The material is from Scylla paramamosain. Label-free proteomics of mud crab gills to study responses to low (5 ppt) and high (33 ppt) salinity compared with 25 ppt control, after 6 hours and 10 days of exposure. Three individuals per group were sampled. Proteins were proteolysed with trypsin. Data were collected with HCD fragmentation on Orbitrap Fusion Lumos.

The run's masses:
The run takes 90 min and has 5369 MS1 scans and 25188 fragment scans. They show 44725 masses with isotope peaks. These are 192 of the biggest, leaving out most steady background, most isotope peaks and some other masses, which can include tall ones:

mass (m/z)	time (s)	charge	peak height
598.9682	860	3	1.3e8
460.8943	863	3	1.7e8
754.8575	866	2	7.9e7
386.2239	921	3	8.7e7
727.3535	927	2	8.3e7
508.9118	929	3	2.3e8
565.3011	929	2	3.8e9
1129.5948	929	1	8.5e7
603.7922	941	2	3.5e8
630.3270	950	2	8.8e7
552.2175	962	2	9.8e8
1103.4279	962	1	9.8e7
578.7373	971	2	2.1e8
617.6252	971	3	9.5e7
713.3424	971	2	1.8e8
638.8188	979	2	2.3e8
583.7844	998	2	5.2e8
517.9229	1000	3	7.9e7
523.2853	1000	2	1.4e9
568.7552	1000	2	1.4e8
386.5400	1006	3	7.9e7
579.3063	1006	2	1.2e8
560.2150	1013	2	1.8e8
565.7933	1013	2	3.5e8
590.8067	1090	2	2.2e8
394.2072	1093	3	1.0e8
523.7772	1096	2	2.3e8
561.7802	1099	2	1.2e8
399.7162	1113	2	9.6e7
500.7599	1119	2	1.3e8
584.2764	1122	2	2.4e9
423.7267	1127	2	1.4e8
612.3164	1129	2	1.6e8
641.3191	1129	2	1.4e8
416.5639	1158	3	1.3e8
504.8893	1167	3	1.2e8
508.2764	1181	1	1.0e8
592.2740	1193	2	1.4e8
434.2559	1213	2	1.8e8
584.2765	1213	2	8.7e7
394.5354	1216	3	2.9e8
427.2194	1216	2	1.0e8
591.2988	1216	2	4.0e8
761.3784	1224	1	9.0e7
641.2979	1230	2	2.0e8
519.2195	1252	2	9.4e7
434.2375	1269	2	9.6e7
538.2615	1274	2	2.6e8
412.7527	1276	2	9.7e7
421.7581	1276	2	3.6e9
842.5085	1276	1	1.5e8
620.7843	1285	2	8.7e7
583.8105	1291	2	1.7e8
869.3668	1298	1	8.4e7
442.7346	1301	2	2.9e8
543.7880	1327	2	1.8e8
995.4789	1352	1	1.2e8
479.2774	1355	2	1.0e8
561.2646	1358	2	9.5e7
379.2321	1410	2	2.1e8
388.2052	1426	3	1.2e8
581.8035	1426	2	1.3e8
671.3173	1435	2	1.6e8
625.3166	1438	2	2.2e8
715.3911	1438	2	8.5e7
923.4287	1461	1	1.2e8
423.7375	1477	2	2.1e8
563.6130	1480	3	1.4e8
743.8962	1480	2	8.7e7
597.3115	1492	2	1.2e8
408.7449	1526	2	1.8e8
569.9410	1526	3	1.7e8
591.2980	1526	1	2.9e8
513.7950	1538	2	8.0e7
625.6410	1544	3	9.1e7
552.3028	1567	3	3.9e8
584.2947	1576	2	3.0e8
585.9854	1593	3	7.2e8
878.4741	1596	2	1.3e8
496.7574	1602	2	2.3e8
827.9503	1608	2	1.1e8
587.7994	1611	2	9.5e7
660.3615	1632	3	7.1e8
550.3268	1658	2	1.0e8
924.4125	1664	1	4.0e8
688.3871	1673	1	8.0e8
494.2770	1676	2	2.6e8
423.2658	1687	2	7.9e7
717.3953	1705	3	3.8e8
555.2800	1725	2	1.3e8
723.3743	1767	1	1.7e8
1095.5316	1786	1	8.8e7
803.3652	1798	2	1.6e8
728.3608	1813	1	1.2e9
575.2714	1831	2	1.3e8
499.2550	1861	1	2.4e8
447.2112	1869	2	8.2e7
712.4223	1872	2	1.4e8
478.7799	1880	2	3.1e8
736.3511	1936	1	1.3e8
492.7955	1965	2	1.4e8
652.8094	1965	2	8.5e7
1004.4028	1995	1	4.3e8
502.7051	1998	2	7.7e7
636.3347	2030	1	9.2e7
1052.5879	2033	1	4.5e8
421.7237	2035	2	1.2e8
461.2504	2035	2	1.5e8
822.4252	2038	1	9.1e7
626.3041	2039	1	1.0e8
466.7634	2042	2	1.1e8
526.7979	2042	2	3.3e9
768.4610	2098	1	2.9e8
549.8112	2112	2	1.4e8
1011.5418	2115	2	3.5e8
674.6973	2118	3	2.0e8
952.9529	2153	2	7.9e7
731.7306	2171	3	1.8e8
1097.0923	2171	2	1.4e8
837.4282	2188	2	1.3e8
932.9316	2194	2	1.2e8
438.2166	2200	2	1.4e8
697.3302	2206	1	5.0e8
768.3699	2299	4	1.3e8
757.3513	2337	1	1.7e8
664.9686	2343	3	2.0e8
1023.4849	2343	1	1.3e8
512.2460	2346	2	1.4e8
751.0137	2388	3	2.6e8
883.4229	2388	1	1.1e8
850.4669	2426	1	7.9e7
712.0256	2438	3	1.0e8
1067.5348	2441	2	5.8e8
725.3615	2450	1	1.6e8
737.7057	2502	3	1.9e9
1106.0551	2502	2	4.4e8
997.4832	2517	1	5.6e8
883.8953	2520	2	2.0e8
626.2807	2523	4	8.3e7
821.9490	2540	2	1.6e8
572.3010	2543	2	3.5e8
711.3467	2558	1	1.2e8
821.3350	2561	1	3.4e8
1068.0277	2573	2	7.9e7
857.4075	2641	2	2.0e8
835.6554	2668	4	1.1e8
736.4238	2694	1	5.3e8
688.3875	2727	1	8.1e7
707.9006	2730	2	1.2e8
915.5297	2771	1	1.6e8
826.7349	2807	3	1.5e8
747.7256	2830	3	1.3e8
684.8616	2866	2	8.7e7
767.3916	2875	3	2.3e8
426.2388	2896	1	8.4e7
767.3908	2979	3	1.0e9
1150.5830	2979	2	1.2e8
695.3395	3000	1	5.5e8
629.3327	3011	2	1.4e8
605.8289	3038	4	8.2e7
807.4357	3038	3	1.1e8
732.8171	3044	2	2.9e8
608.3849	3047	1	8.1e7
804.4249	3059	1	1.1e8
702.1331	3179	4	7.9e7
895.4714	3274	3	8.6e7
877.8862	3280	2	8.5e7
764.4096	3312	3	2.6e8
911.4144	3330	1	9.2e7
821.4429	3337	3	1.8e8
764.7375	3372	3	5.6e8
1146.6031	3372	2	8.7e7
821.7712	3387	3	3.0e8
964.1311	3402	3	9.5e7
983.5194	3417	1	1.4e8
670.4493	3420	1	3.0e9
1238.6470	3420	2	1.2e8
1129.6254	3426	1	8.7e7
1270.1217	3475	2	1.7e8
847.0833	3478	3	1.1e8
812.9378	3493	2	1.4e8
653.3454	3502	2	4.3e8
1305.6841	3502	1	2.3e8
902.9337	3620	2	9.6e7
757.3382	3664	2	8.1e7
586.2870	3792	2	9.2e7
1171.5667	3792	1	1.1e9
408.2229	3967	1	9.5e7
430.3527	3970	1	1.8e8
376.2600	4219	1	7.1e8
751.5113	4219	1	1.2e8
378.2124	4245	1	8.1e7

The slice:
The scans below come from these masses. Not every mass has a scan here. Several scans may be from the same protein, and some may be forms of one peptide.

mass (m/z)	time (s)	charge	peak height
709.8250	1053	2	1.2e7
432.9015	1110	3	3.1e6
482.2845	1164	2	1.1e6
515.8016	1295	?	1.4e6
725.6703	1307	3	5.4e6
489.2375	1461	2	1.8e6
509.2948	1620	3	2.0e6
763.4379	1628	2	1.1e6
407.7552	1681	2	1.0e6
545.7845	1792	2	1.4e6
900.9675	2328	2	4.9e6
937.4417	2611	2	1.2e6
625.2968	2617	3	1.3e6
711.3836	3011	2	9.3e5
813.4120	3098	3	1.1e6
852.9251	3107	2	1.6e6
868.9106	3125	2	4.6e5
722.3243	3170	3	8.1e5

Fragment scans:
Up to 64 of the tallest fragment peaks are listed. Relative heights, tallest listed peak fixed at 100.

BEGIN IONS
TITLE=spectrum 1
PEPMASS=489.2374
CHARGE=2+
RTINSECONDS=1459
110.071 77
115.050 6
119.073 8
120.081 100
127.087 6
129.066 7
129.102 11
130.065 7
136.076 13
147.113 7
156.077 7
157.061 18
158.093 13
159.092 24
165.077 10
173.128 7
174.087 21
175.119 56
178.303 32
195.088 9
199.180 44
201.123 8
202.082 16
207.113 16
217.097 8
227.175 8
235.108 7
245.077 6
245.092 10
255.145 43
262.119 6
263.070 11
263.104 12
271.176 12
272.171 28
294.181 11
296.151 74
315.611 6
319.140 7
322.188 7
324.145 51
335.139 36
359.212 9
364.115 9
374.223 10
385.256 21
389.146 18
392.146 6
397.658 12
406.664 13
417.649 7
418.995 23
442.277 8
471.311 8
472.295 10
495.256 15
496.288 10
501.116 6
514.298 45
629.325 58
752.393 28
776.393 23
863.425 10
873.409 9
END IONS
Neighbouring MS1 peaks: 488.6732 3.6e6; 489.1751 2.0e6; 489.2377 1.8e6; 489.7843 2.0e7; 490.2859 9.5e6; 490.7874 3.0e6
Fragment matches:
| m/z | ion |
|---|---|
| 175.119 | y_1 +R |
| 272.171 | y_2 +P |
| 385.256 | y_3 +L |
| 514.298 | y_4 +E |
| 629.325 | y_5 +D |
| 776.393 | y_6 +F |
| 863.425 | y_7 +S |
| 202.082 | b_2 +NS |
| 158.093 | y_1-17 |
| 255.145 | y_2-17 |
| 496.288 | y_4-18 |
| 174.087 | a_2 |
| 392.146 | internal-FDE |
| 120.081 | imm F |
Proposed peptide: NSFDELPR [99%]

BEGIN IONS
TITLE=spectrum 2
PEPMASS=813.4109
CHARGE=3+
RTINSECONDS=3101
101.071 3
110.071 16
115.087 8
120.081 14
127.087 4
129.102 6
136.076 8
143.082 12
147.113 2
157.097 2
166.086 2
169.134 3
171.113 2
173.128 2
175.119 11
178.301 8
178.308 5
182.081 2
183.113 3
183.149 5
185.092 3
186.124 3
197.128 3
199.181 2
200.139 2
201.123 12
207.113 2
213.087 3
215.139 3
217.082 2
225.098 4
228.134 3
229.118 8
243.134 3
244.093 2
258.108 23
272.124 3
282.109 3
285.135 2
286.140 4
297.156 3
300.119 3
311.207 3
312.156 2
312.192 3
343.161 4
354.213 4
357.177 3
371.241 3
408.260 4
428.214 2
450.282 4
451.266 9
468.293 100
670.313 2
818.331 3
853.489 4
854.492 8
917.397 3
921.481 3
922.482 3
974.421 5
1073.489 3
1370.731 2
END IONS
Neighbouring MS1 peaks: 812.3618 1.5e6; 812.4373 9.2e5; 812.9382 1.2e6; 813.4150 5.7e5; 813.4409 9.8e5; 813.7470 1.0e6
Fragment matches:
| m/z | ion |
|---|---|
| 175.119 | y_1 +R |
| 371.241 | y_3 +PV |
| 186.124 | y_3^2+ |
| 468.293 | y_4 +P |
| 1370.731 | y_12 |
| 143.082 | b_2 +AA |
| 258.108 | b_3 +D |
| 428.214 | b_5 +LG |
| 354.213 | y_3-17 |
| 450.282 | y_4-18 |
| 451.266 | y_4-17 |
| 115.087 | a_2 |
| 129.102 | internal-GV-28 |
| 157.097 | internal-GV |
| 169.134 | internal-PV-28 |
| 171.113 | internal-LG |
| 185.092 | internal-DP-28 |
| 197.128 | internal-PV |
| 201.123 | internal-DL-28 |
| 213.087 | internal-DP |
| 215.139 | internal-LE-28 |
| 217.082 | internal-DT |
| 225.098 | internal-SH |
| 229.118 | internal-DL |
| 243.134 | internal-LE |
| 272.124 | internal-GVD |
| 285.135 | internal-HF |
| 286.140 | internal-DLG |
| 357.177 | internal-ADLG |
| 110.071 | imm H |
| 120.081 | imm F |
Proposed peptide: AADLGVDTTSHFEVLEVADPPVR [90%]

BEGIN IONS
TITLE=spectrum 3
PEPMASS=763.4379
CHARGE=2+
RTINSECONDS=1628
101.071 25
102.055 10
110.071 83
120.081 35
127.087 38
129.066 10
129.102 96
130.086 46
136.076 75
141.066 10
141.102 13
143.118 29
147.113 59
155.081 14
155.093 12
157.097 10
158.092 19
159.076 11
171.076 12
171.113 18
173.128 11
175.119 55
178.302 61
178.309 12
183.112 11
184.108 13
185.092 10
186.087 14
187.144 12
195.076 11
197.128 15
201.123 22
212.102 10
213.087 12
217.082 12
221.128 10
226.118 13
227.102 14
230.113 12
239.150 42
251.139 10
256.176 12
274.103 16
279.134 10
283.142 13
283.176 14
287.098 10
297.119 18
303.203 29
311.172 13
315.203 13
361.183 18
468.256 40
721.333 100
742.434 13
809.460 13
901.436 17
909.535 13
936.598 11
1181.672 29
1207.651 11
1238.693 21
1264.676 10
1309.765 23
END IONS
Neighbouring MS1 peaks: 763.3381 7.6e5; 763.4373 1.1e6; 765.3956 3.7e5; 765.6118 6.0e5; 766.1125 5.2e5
Fragment matches:
| m/z | ion |
|---|---|
| 147.113 | y_1 +K |
| 303.203 | y_3 +GV |
| 256.176 | b_2 +VR |
| 468.256 | b_4 +PD |
| 809.460 | b_7 +K[Carbamyl]LG |
| 129.102 | y_1-18 |
| 130.086 | y_1-17 |
| 239.150 | b_2-17 |
Proposed peptide: VRPDK[Carbamyl]LGVVTDGVK [35%]

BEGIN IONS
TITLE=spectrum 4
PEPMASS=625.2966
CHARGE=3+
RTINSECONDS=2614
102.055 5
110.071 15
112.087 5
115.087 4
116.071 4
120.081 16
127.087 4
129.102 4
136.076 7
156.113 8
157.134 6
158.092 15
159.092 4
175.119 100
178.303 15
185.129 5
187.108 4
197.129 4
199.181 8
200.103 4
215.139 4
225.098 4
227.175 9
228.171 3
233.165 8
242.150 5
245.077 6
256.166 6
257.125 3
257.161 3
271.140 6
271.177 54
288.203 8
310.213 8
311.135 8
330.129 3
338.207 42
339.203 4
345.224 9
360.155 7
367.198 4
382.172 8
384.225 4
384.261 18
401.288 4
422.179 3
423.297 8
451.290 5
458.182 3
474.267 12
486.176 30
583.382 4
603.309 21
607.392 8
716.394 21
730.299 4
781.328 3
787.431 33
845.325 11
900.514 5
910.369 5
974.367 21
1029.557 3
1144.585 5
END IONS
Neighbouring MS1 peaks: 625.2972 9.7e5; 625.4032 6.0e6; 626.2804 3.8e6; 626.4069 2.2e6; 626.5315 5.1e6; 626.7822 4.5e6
Fragment matches:
| m/z | ion |
|---|---|
| 175.119 | y_1 +R |
| 345.224 | y_3 +AV |
| 474.267 | y_4 +E |
| 603.309 | y_5 +E |
| 716.394 | y_6 +I |
| 787.431 | y_7 +A |
| 900.514 | y_8 +I |
| 1029.557 | y_9 +E |
| 1144.585 | y_10 +D |
| 225.098 | b_2 +HS |
| 486.176 | b_4 +M[Oxidation]N |
| 730.299 | b_6 +PF |
| 845.325 | b_7 +D |
| 974.367 | b_8 +E |
| 158.092 | y_1-17 |
| 257.161 | y_2-17 |
| 422.179 | b_4-64 |
| 781.328 | b_7-64 |
| 910.369 | b_8-64 |
| 458.182 | a_4 |
| 157.134 | internal-IA-28 |
| 185.129 | internal-IA |
| 245.077 | internal-DE |
| 330.129 | internal-EEA |
| 360.155 | internal-PFD |
| 102.055 | imm E |
| 110.071 | imm H |
| 112.087 | imm R-17 |
| 120.081 | imm F |
Proposed peptide: HSM[Oxidation]NPFDEIAIEEAVR [99%]

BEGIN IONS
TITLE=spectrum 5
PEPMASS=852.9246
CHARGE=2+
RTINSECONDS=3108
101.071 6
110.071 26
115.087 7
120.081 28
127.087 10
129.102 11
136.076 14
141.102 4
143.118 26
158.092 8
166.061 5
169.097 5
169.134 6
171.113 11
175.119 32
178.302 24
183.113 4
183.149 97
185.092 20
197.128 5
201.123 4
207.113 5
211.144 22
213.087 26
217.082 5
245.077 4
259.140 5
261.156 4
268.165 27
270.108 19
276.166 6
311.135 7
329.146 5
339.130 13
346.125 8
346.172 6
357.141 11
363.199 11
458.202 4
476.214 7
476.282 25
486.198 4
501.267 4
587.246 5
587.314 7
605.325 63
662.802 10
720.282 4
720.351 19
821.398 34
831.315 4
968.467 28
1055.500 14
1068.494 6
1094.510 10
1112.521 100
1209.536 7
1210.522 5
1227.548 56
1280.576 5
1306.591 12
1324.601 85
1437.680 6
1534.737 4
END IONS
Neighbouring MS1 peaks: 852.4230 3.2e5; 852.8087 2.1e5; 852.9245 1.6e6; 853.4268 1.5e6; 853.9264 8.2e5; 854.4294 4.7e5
Fragment matches:
| m/z | ion |
|---|---|
| 175.119 | y_1 +R |
| 276.166 | y_2 +T |
| 363.199 | y_3 +S |
| 476.282 | y_4 +L |
| 605.325 | y_5 +E |
| 720.351 | y_6 +D |
| 821.398 | y_7 +T |
| 968.467 | y_8 +F |
| 1055.500 | y_9 +S |
| 1112.521 | y_10 +G |
| 1227.548 | y_11 +D |
| 1324.601 | y_12 +P |
| 662.802 | y_12^2+ |
| 1437.680 | y_13 +L |
| 1534.737 | y_14 +P |
| 171.113 | b_2 +GI |
| 268.165 | b_3 +P |
| 158.092 | y_1-17 |
| 259.140 | y_2-17 |
| 346.172 | y_3-17 |
| 587.314 | y_5-18 |
| 1094.510 | y_10-18 |
| 1209.536 | y_11-18 |
| 1210.522 | y_11-17 |
| 1306.591 | y_12-18 |
| 143.118 | a_2 |
| 183.113 | internal-LS-18 |
| 183.149 | internal-IP-28 |
| 185.092 | internal-PD-28 |
| 201.123 | internal-LS |
| 211.144 | internal-IP |
| 213.087 | internal-PD |
| 217.082 | internal-TD |
| 245.077 | internal-DE |
| 270.108 | internal-PDG |
| 346.125 | internal-TDE |
| 357.141 | internal-PDGS |
| 120.081 | imm F |
Proposed peptide: GIPLPDGSFTDELSTR [99%]

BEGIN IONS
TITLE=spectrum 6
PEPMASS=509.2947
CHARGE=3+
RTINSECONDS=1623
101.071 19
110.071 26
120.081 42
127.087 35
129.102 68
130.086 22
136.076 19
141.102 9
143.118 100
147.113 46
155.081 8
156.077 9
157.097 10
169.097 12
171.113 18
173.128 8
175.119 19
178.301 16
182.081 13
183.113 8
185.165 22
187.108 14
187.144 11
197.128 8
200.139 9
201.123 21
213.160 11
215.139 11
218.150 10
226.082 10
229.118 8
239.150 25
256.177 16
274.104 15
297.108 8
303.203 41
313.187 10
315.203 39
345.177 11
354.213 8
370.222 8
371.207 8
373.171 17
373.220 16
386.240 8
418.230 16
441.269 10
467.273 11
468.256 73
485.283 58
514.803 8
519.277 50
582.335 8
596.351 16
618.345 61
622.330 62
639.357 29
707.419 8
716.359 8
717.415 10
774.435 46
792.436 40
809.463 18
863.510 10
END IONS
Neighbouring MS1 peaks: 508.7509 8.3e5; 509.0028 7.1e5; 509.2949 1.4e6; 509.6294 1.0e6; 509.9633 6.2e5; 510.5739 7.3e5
Fragment matches:
| m/z | ion |
|---|---|
| 147.113 | y_1 +K |
| 303.203 | y_3 +GV |
| 418.230 | y_4 +D |
| 519.277 | y_5 +T |
| 618.345 | y_6 +V |
| 717.415 | y_7 +V |
| 774.435 | y_8 +G |
| 256.177 | b_2 +VR |
| 468.256 | b_4 +PD |
| 639.357 | b_5 +K[Carbamyl] |
| 809.463 | b_7 +LG |
| 129.102 | y_1-18 |
| 130.086 | y_1-17 |
| 239.150 | b_2-17 |
| 120.081 | b_2-17^2+ |
| 622.330 | b_5-17 |
| 792.436 | b_7-17 |
| 143.118 | internal-LG-28 |
| 157.097 | internal-GV |
| 171.113 | internal-LG |
| 173.128 | internal-VT-28 |
| 183.113 | internal-VT-18 |
| 201.123 | internal-VT |
| 274.104 | internal-TDG |
| 373.171 | internal-VTDG |
Proposed peptide: VRPDK[Carbamyl]LGVVTDGVK [90%]

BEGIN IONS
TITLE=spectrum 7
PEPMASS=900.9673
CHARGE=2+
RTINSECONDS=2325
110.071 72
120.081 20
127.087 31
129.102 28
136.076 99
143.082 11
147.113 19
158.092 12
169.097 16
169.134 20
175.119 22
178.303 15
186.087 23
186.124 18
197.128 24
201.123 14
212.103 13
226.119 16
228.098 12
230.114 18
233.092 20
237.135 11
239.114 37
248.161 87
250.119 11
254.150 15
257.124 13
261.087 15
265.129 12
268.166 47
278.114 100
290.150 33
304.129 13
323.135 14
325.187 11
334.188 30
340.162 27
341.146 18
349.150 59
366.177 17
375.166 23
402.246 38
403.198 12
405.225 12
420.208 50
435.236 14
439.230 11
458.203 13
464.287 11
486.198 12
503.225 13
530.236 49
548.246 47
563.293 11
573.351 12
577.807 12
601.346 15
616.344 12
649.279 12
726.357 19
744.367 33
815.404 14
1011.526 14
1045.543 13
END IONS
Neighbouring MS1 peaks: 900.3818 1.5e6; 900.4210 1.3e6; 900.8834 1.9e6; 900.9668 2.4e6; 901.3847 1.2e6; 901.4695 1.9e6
Fragment matches:
| m/z | ion |
|---|---|
| 548.246 | y_4 |
| 744.367 | y_6 +PV |
| 815.404 | y_7 +A |
| 1011.526 | y_9 +PV |
| 278.114 | b_2 +YN |
| 349.150 | b_3 +A |
| 530.236 | y_4-18 |
| 726.357 | y_6-18 |
| 261.087 | b_2-17 |
| 503.225 | b_5-18 |
| 250.119 | a_2 |
| 257.124 | internal-NAA |
| 268.166 | internal-VAP |
| 334.188 | internal-PVH |
| 405.225 | internal-APVH |
| 435.236 | internal-PVHT |
| 464.287 | internal-PVAPV |
| 563.293 | internal-PVHTQ |
| 601.346 | internal-PVAPVH |
| 110.071 | imm H |
| 136.076 | imm Y |
Proposed peptide: YNAATVVAPVAPVHTQY [85%]

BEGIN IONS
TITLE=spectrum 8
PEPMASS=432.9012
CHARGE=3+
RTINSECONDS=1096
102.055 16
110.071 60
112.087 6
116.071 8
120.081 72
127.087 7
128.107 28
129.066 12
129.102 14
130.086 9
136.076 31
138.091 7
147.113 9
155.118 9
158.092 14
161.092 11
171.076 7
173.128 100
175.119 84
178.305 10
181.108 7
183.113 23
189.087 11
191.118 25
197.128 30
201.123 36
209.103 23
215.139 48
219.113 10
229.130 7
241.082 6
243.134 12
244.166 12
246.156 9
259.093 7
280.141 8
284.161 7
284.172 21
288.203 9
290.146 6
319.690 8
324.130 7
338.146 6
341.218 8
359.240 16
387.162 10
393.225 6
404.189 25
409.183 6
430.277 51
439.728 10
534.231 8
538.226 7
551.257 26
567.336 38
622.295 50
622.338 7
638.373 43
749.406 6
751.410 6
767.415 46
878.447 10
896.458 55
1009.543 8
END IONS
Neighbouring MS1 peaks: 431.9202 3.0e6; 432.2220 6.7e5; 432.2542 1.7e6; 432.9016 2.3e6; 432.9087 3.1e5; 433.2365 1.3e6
Fragment matches:
| m/z | ion |
|---|---|
| 175.119 | y_1 +R |
| 246.156 | y_2 +A |
| 359.240 | y_3 +L |
| 430.277 | y_4 +A |
| 567.336 | y_5 +H |
| 284.172 | y_5^2+ |
| 638.373 | y_6 +A |
| 319.690 | y_6^2+ |
| 767.415 | y_7 +E |
| 896.458 | y_8 +E |
| 1009.543 | y_9 +L |
| 201.123 | b_2 +VT |
| 158.092 | y_1-17 |
| 229.130 | y_2-17 |
| 749.406 | y_7-18 |
| 878.447 | y_8-18 |
| 439.728 | y_8-18^2+ |
| 183.113 | b_2-18 |
| 173.128 | a_2 |
| 161.092 | internal-TS-28 |
| 171.076 | internal-TS-18 |
| 181.108 | internal-AH-28 |
| 189.087 | internal-TS |
| 209.103 | internal-AH |
| 215.139 | internal-LE-28 |
| 241.082 | internal-EE-18 |
| 243.134 | internal-LE |
| 259.093 | internal-EE |
| 280.141 | internal-AHA |
| 338.146 | internal-EAH |
| 393.225 | internal-AHAL |
| 409.183 | internal-EAHA |
| 102.055 | imm E |
| 110.071 | imm H |
| 112.087 | imm R-17 |
Proposed peptide: VTSLEEAHALAR [99%]

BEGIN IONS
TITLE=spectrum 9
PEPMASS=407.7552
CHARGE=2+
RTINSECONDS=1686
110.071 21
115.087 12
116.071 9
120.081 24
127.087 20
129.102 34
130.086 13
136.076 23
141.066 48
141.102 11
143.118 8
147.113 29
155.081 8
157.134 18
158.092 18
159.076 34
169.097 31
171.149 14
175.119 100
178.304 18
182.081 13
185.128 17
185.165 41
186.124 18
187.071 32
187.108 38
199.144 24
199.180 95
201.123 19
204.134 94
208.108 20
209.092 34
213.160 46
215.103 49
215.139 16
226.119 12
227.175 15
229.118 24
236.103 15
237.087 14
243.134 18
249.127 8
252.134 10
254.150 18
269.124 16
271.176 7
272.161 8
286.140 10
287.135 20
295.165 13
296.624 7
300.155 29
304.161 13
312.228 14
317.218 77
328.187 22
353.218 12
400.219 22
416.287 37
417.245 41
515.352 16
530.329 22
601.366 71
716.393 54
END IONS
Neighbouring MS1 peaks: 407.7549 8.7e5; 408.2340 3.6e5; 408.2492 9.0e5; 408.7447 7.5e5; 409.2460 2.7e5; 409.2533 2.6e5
Fragment matches:
| m/z | ion |
|---|---|
| 147.113 | y_1 +K |
| 204.134 | y_2 +G |
| 317.218 | y_3 +L |
| 416.287 | y_4 +V |
| 515.352 | y_5 +V |
| 187.071 | b_2 +AD |
| 300.155 | b_3 +L |
| 129.102 | y_1-18 |
| 130.086 | y_1-17 |
| 186.124 | y_2-18 |
| 187.108 | y_2-17 |
| 159.076 | a_2 |
| 272.161 | a_3 |
| 312.228 | internal-LVV |
| 328.187 | internal-DLV |
Proposed peptide: ADLVVLGK [99%]

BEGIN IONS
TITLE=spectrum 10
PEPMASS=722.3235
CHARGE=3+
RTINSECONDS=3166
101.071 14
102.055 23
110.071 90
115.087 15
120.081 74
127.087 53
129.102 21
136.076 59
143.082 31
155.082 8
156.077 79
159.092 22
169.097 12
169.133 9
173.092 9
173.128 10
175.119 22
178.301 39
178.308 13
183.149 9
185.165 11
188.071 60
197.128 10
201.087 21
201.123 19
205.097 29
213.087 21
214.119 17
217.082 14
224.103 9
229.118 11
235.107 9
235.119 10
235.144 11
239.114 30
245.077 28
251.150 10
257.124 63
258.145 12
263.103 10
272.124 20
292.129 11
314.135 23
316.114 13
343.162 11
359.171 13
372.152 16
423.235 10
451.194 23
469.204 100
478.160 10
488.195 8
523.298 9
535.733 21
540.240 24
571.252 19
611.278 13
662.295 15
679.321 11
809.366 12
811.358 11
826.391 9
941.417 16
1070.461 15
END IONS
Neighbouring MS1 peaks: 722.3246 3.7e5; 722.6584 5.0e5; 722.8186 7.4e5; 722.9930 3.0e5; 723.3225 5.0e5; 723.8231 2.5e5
Fragment matches:
| m/z | ion |
|---|---|
| 156.077 | y_1 +H |
| 257.124 | y_2 +T |
| 372.152 | y_3 +D |
| 469.204 | y_4 +P |
| 235.107 | y_4^2+ |
| 540.240 | y_5 +A |
| 611.278 | y_6 +A |
| 811.358 | y_8 +AE |
| 143.082 | b_2 +AA |
| 679.321 | b_6 |
| 826.391 | b_7 +F |
| 941.417 | b_8 +D |
| 1070.461 | b_9 +E |
| 535.733 | b_9^2+ |
| 571.252 | b_10^2+ +A |
| 239.114 | y_2-18 |
| 451.194 | y_4-18 |
| 662.295 | b_6-17 |
| 809.366 | b_7-17 |
| 115.087 | a_2 |
| 169.097 | internal-AP |
| 173.092 | internal-EA-28 |
| 201.087 | internal-EA |
| 213.087 | internal-PD |
| 214.119 | internal-AAA |
| 217.082 | internal-DT |
| 245.077 | internal-DE |
| 263.103 | internal-FD |
| 272.124 | internal-EAA |
| 314.135 | internal-PDT |
| 316.114 | internal-DEA |
| 343.162 | internal-EAAA |
| 102.055 | imm E |
| 110.071 | imm H |
| 120.081 | imm F |
Proposed peptide: AAFK[Carbamyl]M[Oxidation]AFDEAAAAAEAAPDTH [50%] / [Carbamyl]-AAFKM[Oxidation]AFDEAAAAAEAAPDTH [20%]

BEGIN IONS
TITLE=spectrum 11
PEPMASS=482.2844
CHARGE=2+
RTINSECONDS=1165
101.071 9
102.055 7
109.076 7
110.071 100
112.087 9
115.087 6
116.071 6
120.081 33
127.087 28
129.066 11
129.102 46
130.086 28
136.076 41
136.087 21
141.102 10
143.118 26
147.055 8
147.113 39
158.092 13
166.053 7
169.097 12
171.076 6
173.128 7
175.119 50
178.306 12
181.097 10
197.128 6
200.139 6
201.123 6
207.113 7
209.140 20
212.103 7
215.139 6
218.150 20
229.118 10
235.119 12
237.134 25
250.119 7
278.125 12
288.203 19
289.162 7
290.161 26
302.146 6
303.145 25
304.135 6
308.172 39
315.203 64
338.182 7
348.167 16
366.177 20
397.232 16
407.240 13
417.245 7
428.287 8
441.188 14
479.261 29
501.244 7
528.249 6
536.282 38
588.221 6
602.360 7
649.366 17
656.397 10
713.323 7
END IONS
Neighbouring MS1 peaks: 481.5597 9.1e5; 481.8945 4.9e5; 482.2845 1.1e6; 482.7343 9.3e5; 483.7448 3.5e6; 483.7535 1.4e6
Fragment matches:
| m/z | ion |
|---|---|
| 147.113 | y_1 +K |
| 218.150 | y_2 +A |
| 315.203 | y_3 +P |
| 428.287 | y_4 +I |
| 656.397 | y_6 +VE |
| 397.232 | y_7^2+ +H |
| 308.172 | b_3 +GIH |
| 407.240 | b_4 +V |
| 536.282 | b_5 +E |
| 649.366 | b_6 +I |
| 129.102 | y_1-18 |
| 130.086 | y_1-17 |
| 200.139 | y_2-18 |
| 201.123 | y_2-17 |
| 290.161 | b_3-18 |
| 143.118 | a_2 |
| 141.102 | internal-PA-28 |
| 169.097 | internal-PA |
| 209.140 | internal-HV-28 |
| 229.118 | internal-VE |
| 237.134 | internal-HV |
| 348.167 | internal-HVE-18 |
| 366.177 | internal-HVE |
| 479.261 | internal-IHVE |
| 102.055 | imm E |
| 110.071 | imm H |
Proposed peptide: GIHVEIPAK [99%]

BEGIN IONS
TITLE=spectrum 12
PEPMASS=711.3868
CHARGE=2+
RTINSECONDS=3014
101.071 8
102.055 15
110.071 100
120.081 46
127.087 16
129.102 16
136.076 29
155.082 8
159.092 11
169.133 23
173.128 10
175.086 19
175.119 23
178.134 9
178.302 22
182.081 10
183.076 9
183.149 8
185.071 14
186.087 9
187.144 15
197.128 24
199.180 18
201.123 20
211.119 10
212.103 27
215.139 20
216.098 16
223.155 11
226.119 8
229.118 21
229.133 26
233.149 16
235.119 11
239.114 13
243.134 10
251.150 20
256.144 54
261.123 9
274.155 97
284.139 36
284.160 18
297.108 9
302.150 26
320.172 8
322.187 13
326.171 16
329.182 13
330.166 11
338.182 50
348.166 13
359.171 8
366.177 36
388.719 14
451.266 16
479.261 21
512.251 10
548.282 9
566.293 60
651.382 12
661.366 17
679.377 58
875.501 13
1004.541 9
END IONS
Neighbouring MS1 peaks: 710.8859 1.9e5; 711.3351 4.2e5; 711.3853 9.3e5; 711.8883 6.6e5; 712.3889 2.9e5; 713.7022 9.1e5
Fragment matches:
| m/z | ion |
|---|---|
| 233.149 | y_2 +TL |
| 201.123 | b_2 +TV |
| 338.182 | b_3 +H |
| 451.266 | b_4 +L |
| 566.293 | b_5 +D |
| 679.377 | b_6 +L |
| 388.719 | b_7^2+ +P |
| 875.501 | b_8 +V |
| 1004.541 | b_9 +E |
| 215.139 | y_2-18 |
| 329.182 | y_3-18 |
| 330.166 | y_3-17 |
| 320.172 | b_3-18 |
| 548.282 | b_5-18 |
| 661.366 | b_6-18 |
| 173.128 | a_2 |
| 651.382 | a_6 |
| 326.171 | internal-DLP |
| 366.177 | internal-HLD |
| 479.261 | internal-HLDL |
| 102.055 | imm E |
| 110.071 | imm H |
Proposed peptide: TVHLDLPVEANTL [99%]

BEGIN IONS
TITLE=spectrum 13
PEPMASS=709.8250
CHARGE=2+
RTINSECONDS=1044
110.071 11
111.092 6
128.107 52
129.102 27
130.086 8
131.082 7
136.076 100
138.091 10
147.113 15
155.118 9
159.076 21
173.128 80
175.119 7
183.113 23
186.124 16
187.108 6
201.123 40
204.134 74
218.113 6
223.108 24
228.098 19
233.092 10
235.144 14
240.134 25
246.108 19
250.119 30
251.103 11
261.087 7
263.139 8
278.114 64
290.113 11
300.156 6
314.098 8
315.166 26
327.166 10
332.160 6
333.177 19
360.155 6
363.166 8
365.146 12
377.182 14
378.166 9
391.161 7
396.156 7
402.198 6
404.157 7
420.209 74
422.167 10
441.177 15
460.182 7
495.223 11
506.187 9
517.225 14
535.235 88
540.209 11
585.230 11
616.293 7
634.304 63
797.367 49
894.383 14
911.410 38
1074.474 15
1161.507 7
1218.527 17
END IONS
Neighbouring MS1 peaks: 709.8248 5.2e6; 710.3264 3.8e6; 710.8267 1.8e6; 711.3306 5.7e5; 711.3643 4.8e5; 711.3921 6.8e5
Fragment matches:
| m/z | ion |
|---|---|
| 147.113 | y_1 +K |
| 204.134 | y_2 +G |
| 333.177 | y_3 +E |
| 420.209 | y_4 +S |
| 535.235 | y_5 +D |
| 634.304 | y_6 +V |
| 797.367 | y_7 +Y |
| 911.410 | y_8 +N |
| 1074.474 | y_9 +Y |
| 1161.507 | y_10 +S |
| 1218.527 | y_11 +G |
| 201.123 | b_2 +VT |
| 129.102 | y_1-18 |
| 130.086 | y_1-17 |
| 186.124 | y_2-18 |
| 187.108 | y_2-17 |
| 315.166 | y_3-18 |
| 402.198 | y_4-18 |
| 517.225 | y_5-18 |
| 616.293 | y_6-18 |
| 894.383 | y_8-17 |
| 183.113 | b_2-18 |
| 240.134 | b_3-18 |
| 327.166 | b_4-18 |
| 173.128 | a_2 |
| 131.082 | internal-TG-28 |
| 159.076 | internal-TG |
| 223.108 | internal-SY-28 |
| 228.098 | internal-TGS-18 |
| 233.092 | internal-SY-18 |
| 235.144 | internal-YV-28 |
| 246.108 | internal-TGS |
| 250.119 | internal-YN-28 |
| 251.103 | internal-SY |
| 263.139 | internal-YV |
| 278.114 | internal-YN |
| 365.146 | internal-SYN |
| 377.182 | internal-NYV |
| 378.166 | internal-YVD |
| 422.167 | internal-GSYN |
| 441.177 | internal-YNY |
| 136.076 | imm Y |
Proposed peptide: VTGSYNYVDSEGK [99%]

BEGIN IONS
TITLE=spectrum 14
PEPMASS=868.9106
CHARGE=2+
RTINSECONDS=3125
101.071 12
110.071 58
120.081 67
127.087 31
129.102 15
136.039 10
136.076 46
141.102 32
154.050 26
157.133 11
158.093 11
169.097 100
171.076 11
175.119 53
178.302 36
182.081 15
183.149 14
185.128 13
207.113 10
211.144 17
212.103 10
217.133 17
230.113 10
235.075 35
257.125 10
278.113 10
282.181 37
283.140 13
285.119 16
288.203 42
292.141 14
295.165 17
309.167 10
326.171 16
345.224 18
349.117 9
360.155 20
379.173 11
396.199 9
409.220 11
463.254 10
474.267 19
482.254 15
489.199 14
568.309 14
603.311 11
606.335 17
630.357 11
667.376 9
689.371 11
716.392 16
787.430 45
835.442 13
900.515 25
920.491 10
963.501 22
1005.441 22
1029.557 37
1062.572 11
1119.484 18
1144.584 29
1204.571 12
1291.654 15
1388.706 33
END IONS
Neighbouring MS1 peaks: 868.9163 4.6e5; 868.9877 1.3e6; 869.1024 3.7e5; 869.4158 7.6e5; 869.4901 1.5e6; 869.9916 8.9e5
Compared with scan 4, the neutral mass is about 137.06 Da lighter. The peaks in common include that scan's y_3, y_4, y_5, y_6, y_7, y_8, y_9 and y_10. Shifted by that mass: that scan's b_4 to 349.117 (b_3 here).
Fragment matches:
| m/z | ion |
|---|---|
| 175.119 | y_1 +R |
| 345.224 | y_3 +AV |
| 474.267 | y_4 +E |
| 603.311 | y_5 +E |
| 716.392 | y_6 +I |
| 787.430 | y_7 +A |
| 900.515 | y_8 +I |
| 1029.557 | y_9 +E |
| 1144.584 | y_10 +D |
| 1291.654 | y_11 +F |
| 1388.706 | y_12 +P |
| 235.075 | b_2 +SM[Oxidation] |
| 349.117 | b_3 +N |
| 158.093 | y_1-17 |
| 171.076 | b_2-64 |
| 285.119 | b_3-64 |
| 360.155 | internal-PFD |
| 489.199 | internal-PFDE |
| 120.081 | imm F |
Proposed peptide: SM[Oxidation]NPFDEIAIEEAVR [99%]

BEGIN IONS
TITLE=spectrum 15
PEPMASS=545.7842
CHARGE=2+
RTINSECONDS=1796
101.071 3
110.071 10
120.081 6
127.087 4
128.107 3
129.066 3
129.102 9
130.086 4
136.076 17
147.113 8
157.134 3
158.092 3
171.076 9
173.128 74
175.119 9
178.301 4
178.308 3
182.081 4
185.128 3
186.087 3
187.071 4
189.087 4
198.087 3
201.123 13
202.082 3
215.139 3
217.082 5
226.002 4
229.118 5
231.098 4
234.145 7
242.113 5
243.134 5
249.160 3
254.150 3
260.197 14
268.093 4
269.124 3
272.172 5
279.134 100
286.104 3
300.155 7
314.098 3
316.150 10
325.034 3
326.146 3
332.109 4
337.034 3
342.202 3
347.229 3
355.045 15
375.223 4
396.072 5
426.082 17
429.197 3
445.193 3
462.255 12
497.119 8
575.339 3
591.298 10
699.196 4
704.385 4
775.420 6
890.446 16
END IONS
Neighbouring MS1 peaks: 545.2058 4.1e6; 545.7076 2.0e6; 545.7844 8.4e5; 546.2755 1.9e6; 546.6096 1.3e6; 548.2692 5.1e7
Fragment matches:
| m/z | ion |
|---|---|
| 147.113 | y_1 +K |
| 260.197 | y_2 +L |
| 375.223 | y_3 +D |
| 462.255 | y_4 +S |
| 591.298 | y_5 +E |
| 704.385 | y_6 +I |
| 775.420 | y_7 +A |
| 890.446 | y_8 +D |
| 201.123 | b_2 +SI |
| 316.150 | b_3 +D |
| 129.102 | y_1-18 |
| 130.086 | y_1-17 |
| 173.128 | a_2 |
| 300.155 | internal-IDA |
| 314.098 | internal-ESD-18 |
| 332.109 | internal-ESD |
| 429.197 | internal-DAIE |
| 445.193 | internal-IESD |
Proposed peptide: SIDAIESDLK [99%]

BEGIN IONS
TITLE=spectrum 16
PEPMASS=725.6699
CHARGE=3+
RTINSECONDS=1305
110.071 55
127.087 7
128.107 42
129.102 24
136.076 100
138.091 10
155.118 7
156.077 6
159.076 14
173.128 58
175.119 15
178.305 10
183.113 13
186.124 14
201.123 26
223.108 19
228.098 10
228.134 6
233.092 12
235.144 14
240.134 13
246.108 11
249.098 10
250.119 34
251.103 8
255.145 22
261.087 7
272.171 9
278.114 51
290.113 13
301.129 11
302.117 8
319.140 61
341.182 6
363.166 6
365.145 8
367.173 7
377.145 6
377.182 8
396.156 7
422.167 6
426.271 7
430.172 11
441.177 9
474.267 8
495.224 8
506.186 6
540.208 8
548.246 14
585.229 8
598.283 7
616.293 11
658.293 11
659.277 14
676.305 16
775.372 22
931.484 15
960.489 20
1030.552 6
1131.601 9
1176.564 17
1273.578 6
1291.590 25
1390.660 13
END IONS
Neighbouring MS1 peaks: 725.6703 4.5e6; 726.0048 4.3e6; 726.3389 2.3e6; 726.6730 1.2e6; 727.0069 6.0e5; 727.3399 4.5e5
Compared with scan 13, the neutral mass is about 756.35 Da heavier. Shared peaks include that scan's b_2. Shifted by that mass: that scan's y_2 to 960.489 (y_8 here), y_4 to 1176.564 (y_10 here), y_5 to 1291.590 (y_11 here), y_6 to 1390.660 (y_12 here).
Fragment matches:
| m/z | ion |
|---|---|
| 319.140 | y_2 +HY |
| 548.246 | y_4 +TQ |
| 676.305 | y_5 +Q |
| 775.372 | y_6 +V |
| 960.489 | y_8 +GK |
| 1176.564 | y_10 +SE |
| 1291.590 | y_11 +D |
| 1390.660 | y_12 +V |
| 201.123 | b_2 +VT |
| 301.129 | y_2-18 |
| 430.172 | y_3-17 |
| 658.293 | y_5-18 |
| 659.277 | y_5-17 |
| 1273.578 | y_11-18 |
| 183.113 | b_2-18 |
| 240.134 | b_3-18 |
| 173.128 | a_2 |
| 159.076 | internal-TG |
| 186.124 | internal-GK |
| 223.108 | internal-SY-28 |
| 228.098 | internal-TGS-18 |
| 228.134 | internal-VQ |
| 233.092 | internal-SY-18 |
| 246.108 | internal-TGS |
| 250.119 | internal-YN-28 |
| 251.103 | internal-SY |
| 278.114 | internal-YN |
| 365.145 | internal-SYN |
| 367.173 | internal-TQH |
| 377.182 | internal-NYV |
| 422.167 | internal-GSYN |
| 441.177 | internal-YNY |
| 110.071 | imm H |
| 136.076 | imm Y |
Proposed peptide: VTGSYNYVDSEGKVQTQHY [99%]

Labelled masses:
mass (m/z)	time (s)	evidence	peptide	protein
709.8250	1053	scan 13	VTGSYNYVDSEGK	Cuticle protein 6 (A0AAW0V197)
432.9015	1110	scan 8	VTSLEEAHALAR	Ras protein (A0AAW0UHX5)
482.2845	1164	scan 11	GIHVEIPAK	Electron transfer flavoprotein subunit beta (A0AAW0TIW9)
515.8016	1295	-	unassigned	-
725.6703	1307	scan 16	VTGSYNYVDSEGKVQTQHY	Cuticle protein 6 (A0AAW0V197)
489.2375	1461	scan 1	NSFDELPR	Ras protein (A0AAW0UHX5)
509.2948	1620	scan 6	VRPDK[Carbamyl]LGVVTDGVK	Electron transfer flavoprotein subunit beta (A0AAW0TIW9)
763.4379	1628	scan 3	VRPDK[Carbamyl]LGVVTDGVK (only a guess)	Electron transfer flavoprotein subunit beta (A0AAW0TIW9), if the peptide is right
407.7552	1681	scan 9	ADLVVLGK	Electron transfer flavoprotein subunit beta (A0AAW0TIW9)
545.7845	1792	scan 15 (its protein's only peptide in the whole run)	SIDAIESDLK	Tetraspanin (A0AAW0T166) (rests on one peptide)
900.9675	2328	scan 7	YNAATVVAPVAPVHTQY	Cuticle protein 6 (A0AAW0V197)
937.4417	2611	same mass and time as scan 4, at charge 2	HSM[Oxidation]NPFDEIAIEEAVR	Electron transfer flavoprotein subunit beta (A0AAW0TIW9)
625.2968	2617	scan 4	HSM[Oxidation]NPFDEIAIEEAVR	Electron transfer flavoprotein subunit beta (A0AAW0TIW9)
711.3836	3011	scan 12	TVHLDLPVEANTL	Platelet-derived growth factor (PDGF) family profile domain-containing protein (A0AAW0TPL3)
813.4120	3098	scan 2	AADLGVDTTSHFEVLEVADPPVR	Electron transfer flavoprotein subunit beta (A0AAW0TIW9)
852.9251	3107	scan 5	GIPLPDGSFTDELSTR	Platelet-derived growth factor (PDGF) family profile domain-containing protein (A0AAW0TPL3)
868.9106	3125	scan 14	SM[Oxidation]NPFDEIAIEEAVR	Electron transfer flavoprotein subunit beta (A0AAW0TIW9)
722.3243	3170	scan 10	AAFK[Carbamyl]M[Oxidation]AFDEAAAAAEAAPDTH (uncertain)	a variant or close relative of Cuticle protein 6 (A0AAW0V197), if the peptide is right

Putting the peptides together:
- Scans 1 and 8: 2 peptides of Ras protein (O3P69_004298, A0AAW0UHX5). These scans cover residues 101-108 and 138-149 of its 202 residues.
- Scans 2, 4, 6, 9, 11 and 14: 6 peptides of Electron transfer flavoprotein subunit beta (O3P69_018181, A0AAW0TIW9). These scans cover residues 21-50, 85-93, 116-123 and 210-232 of its 254 residues. Scan 3 may belong here too.
- Scans 5 and 12: 2 peptides of Platelet-derived growth factor (PDGF) family profile domain-containing protein (O3P69_008851, A0AAW0TPL3). These scans cover residues 72-87 and 106-118 of its 265 residues.
- Scans 7, 13 and 16: 3 peptides of Cuticle protein 6 (O3P69_007025, A0AAW0V197). These scans cover residues 55-71 and 101-119 of its 257 residues. Scan 10 may belong here too.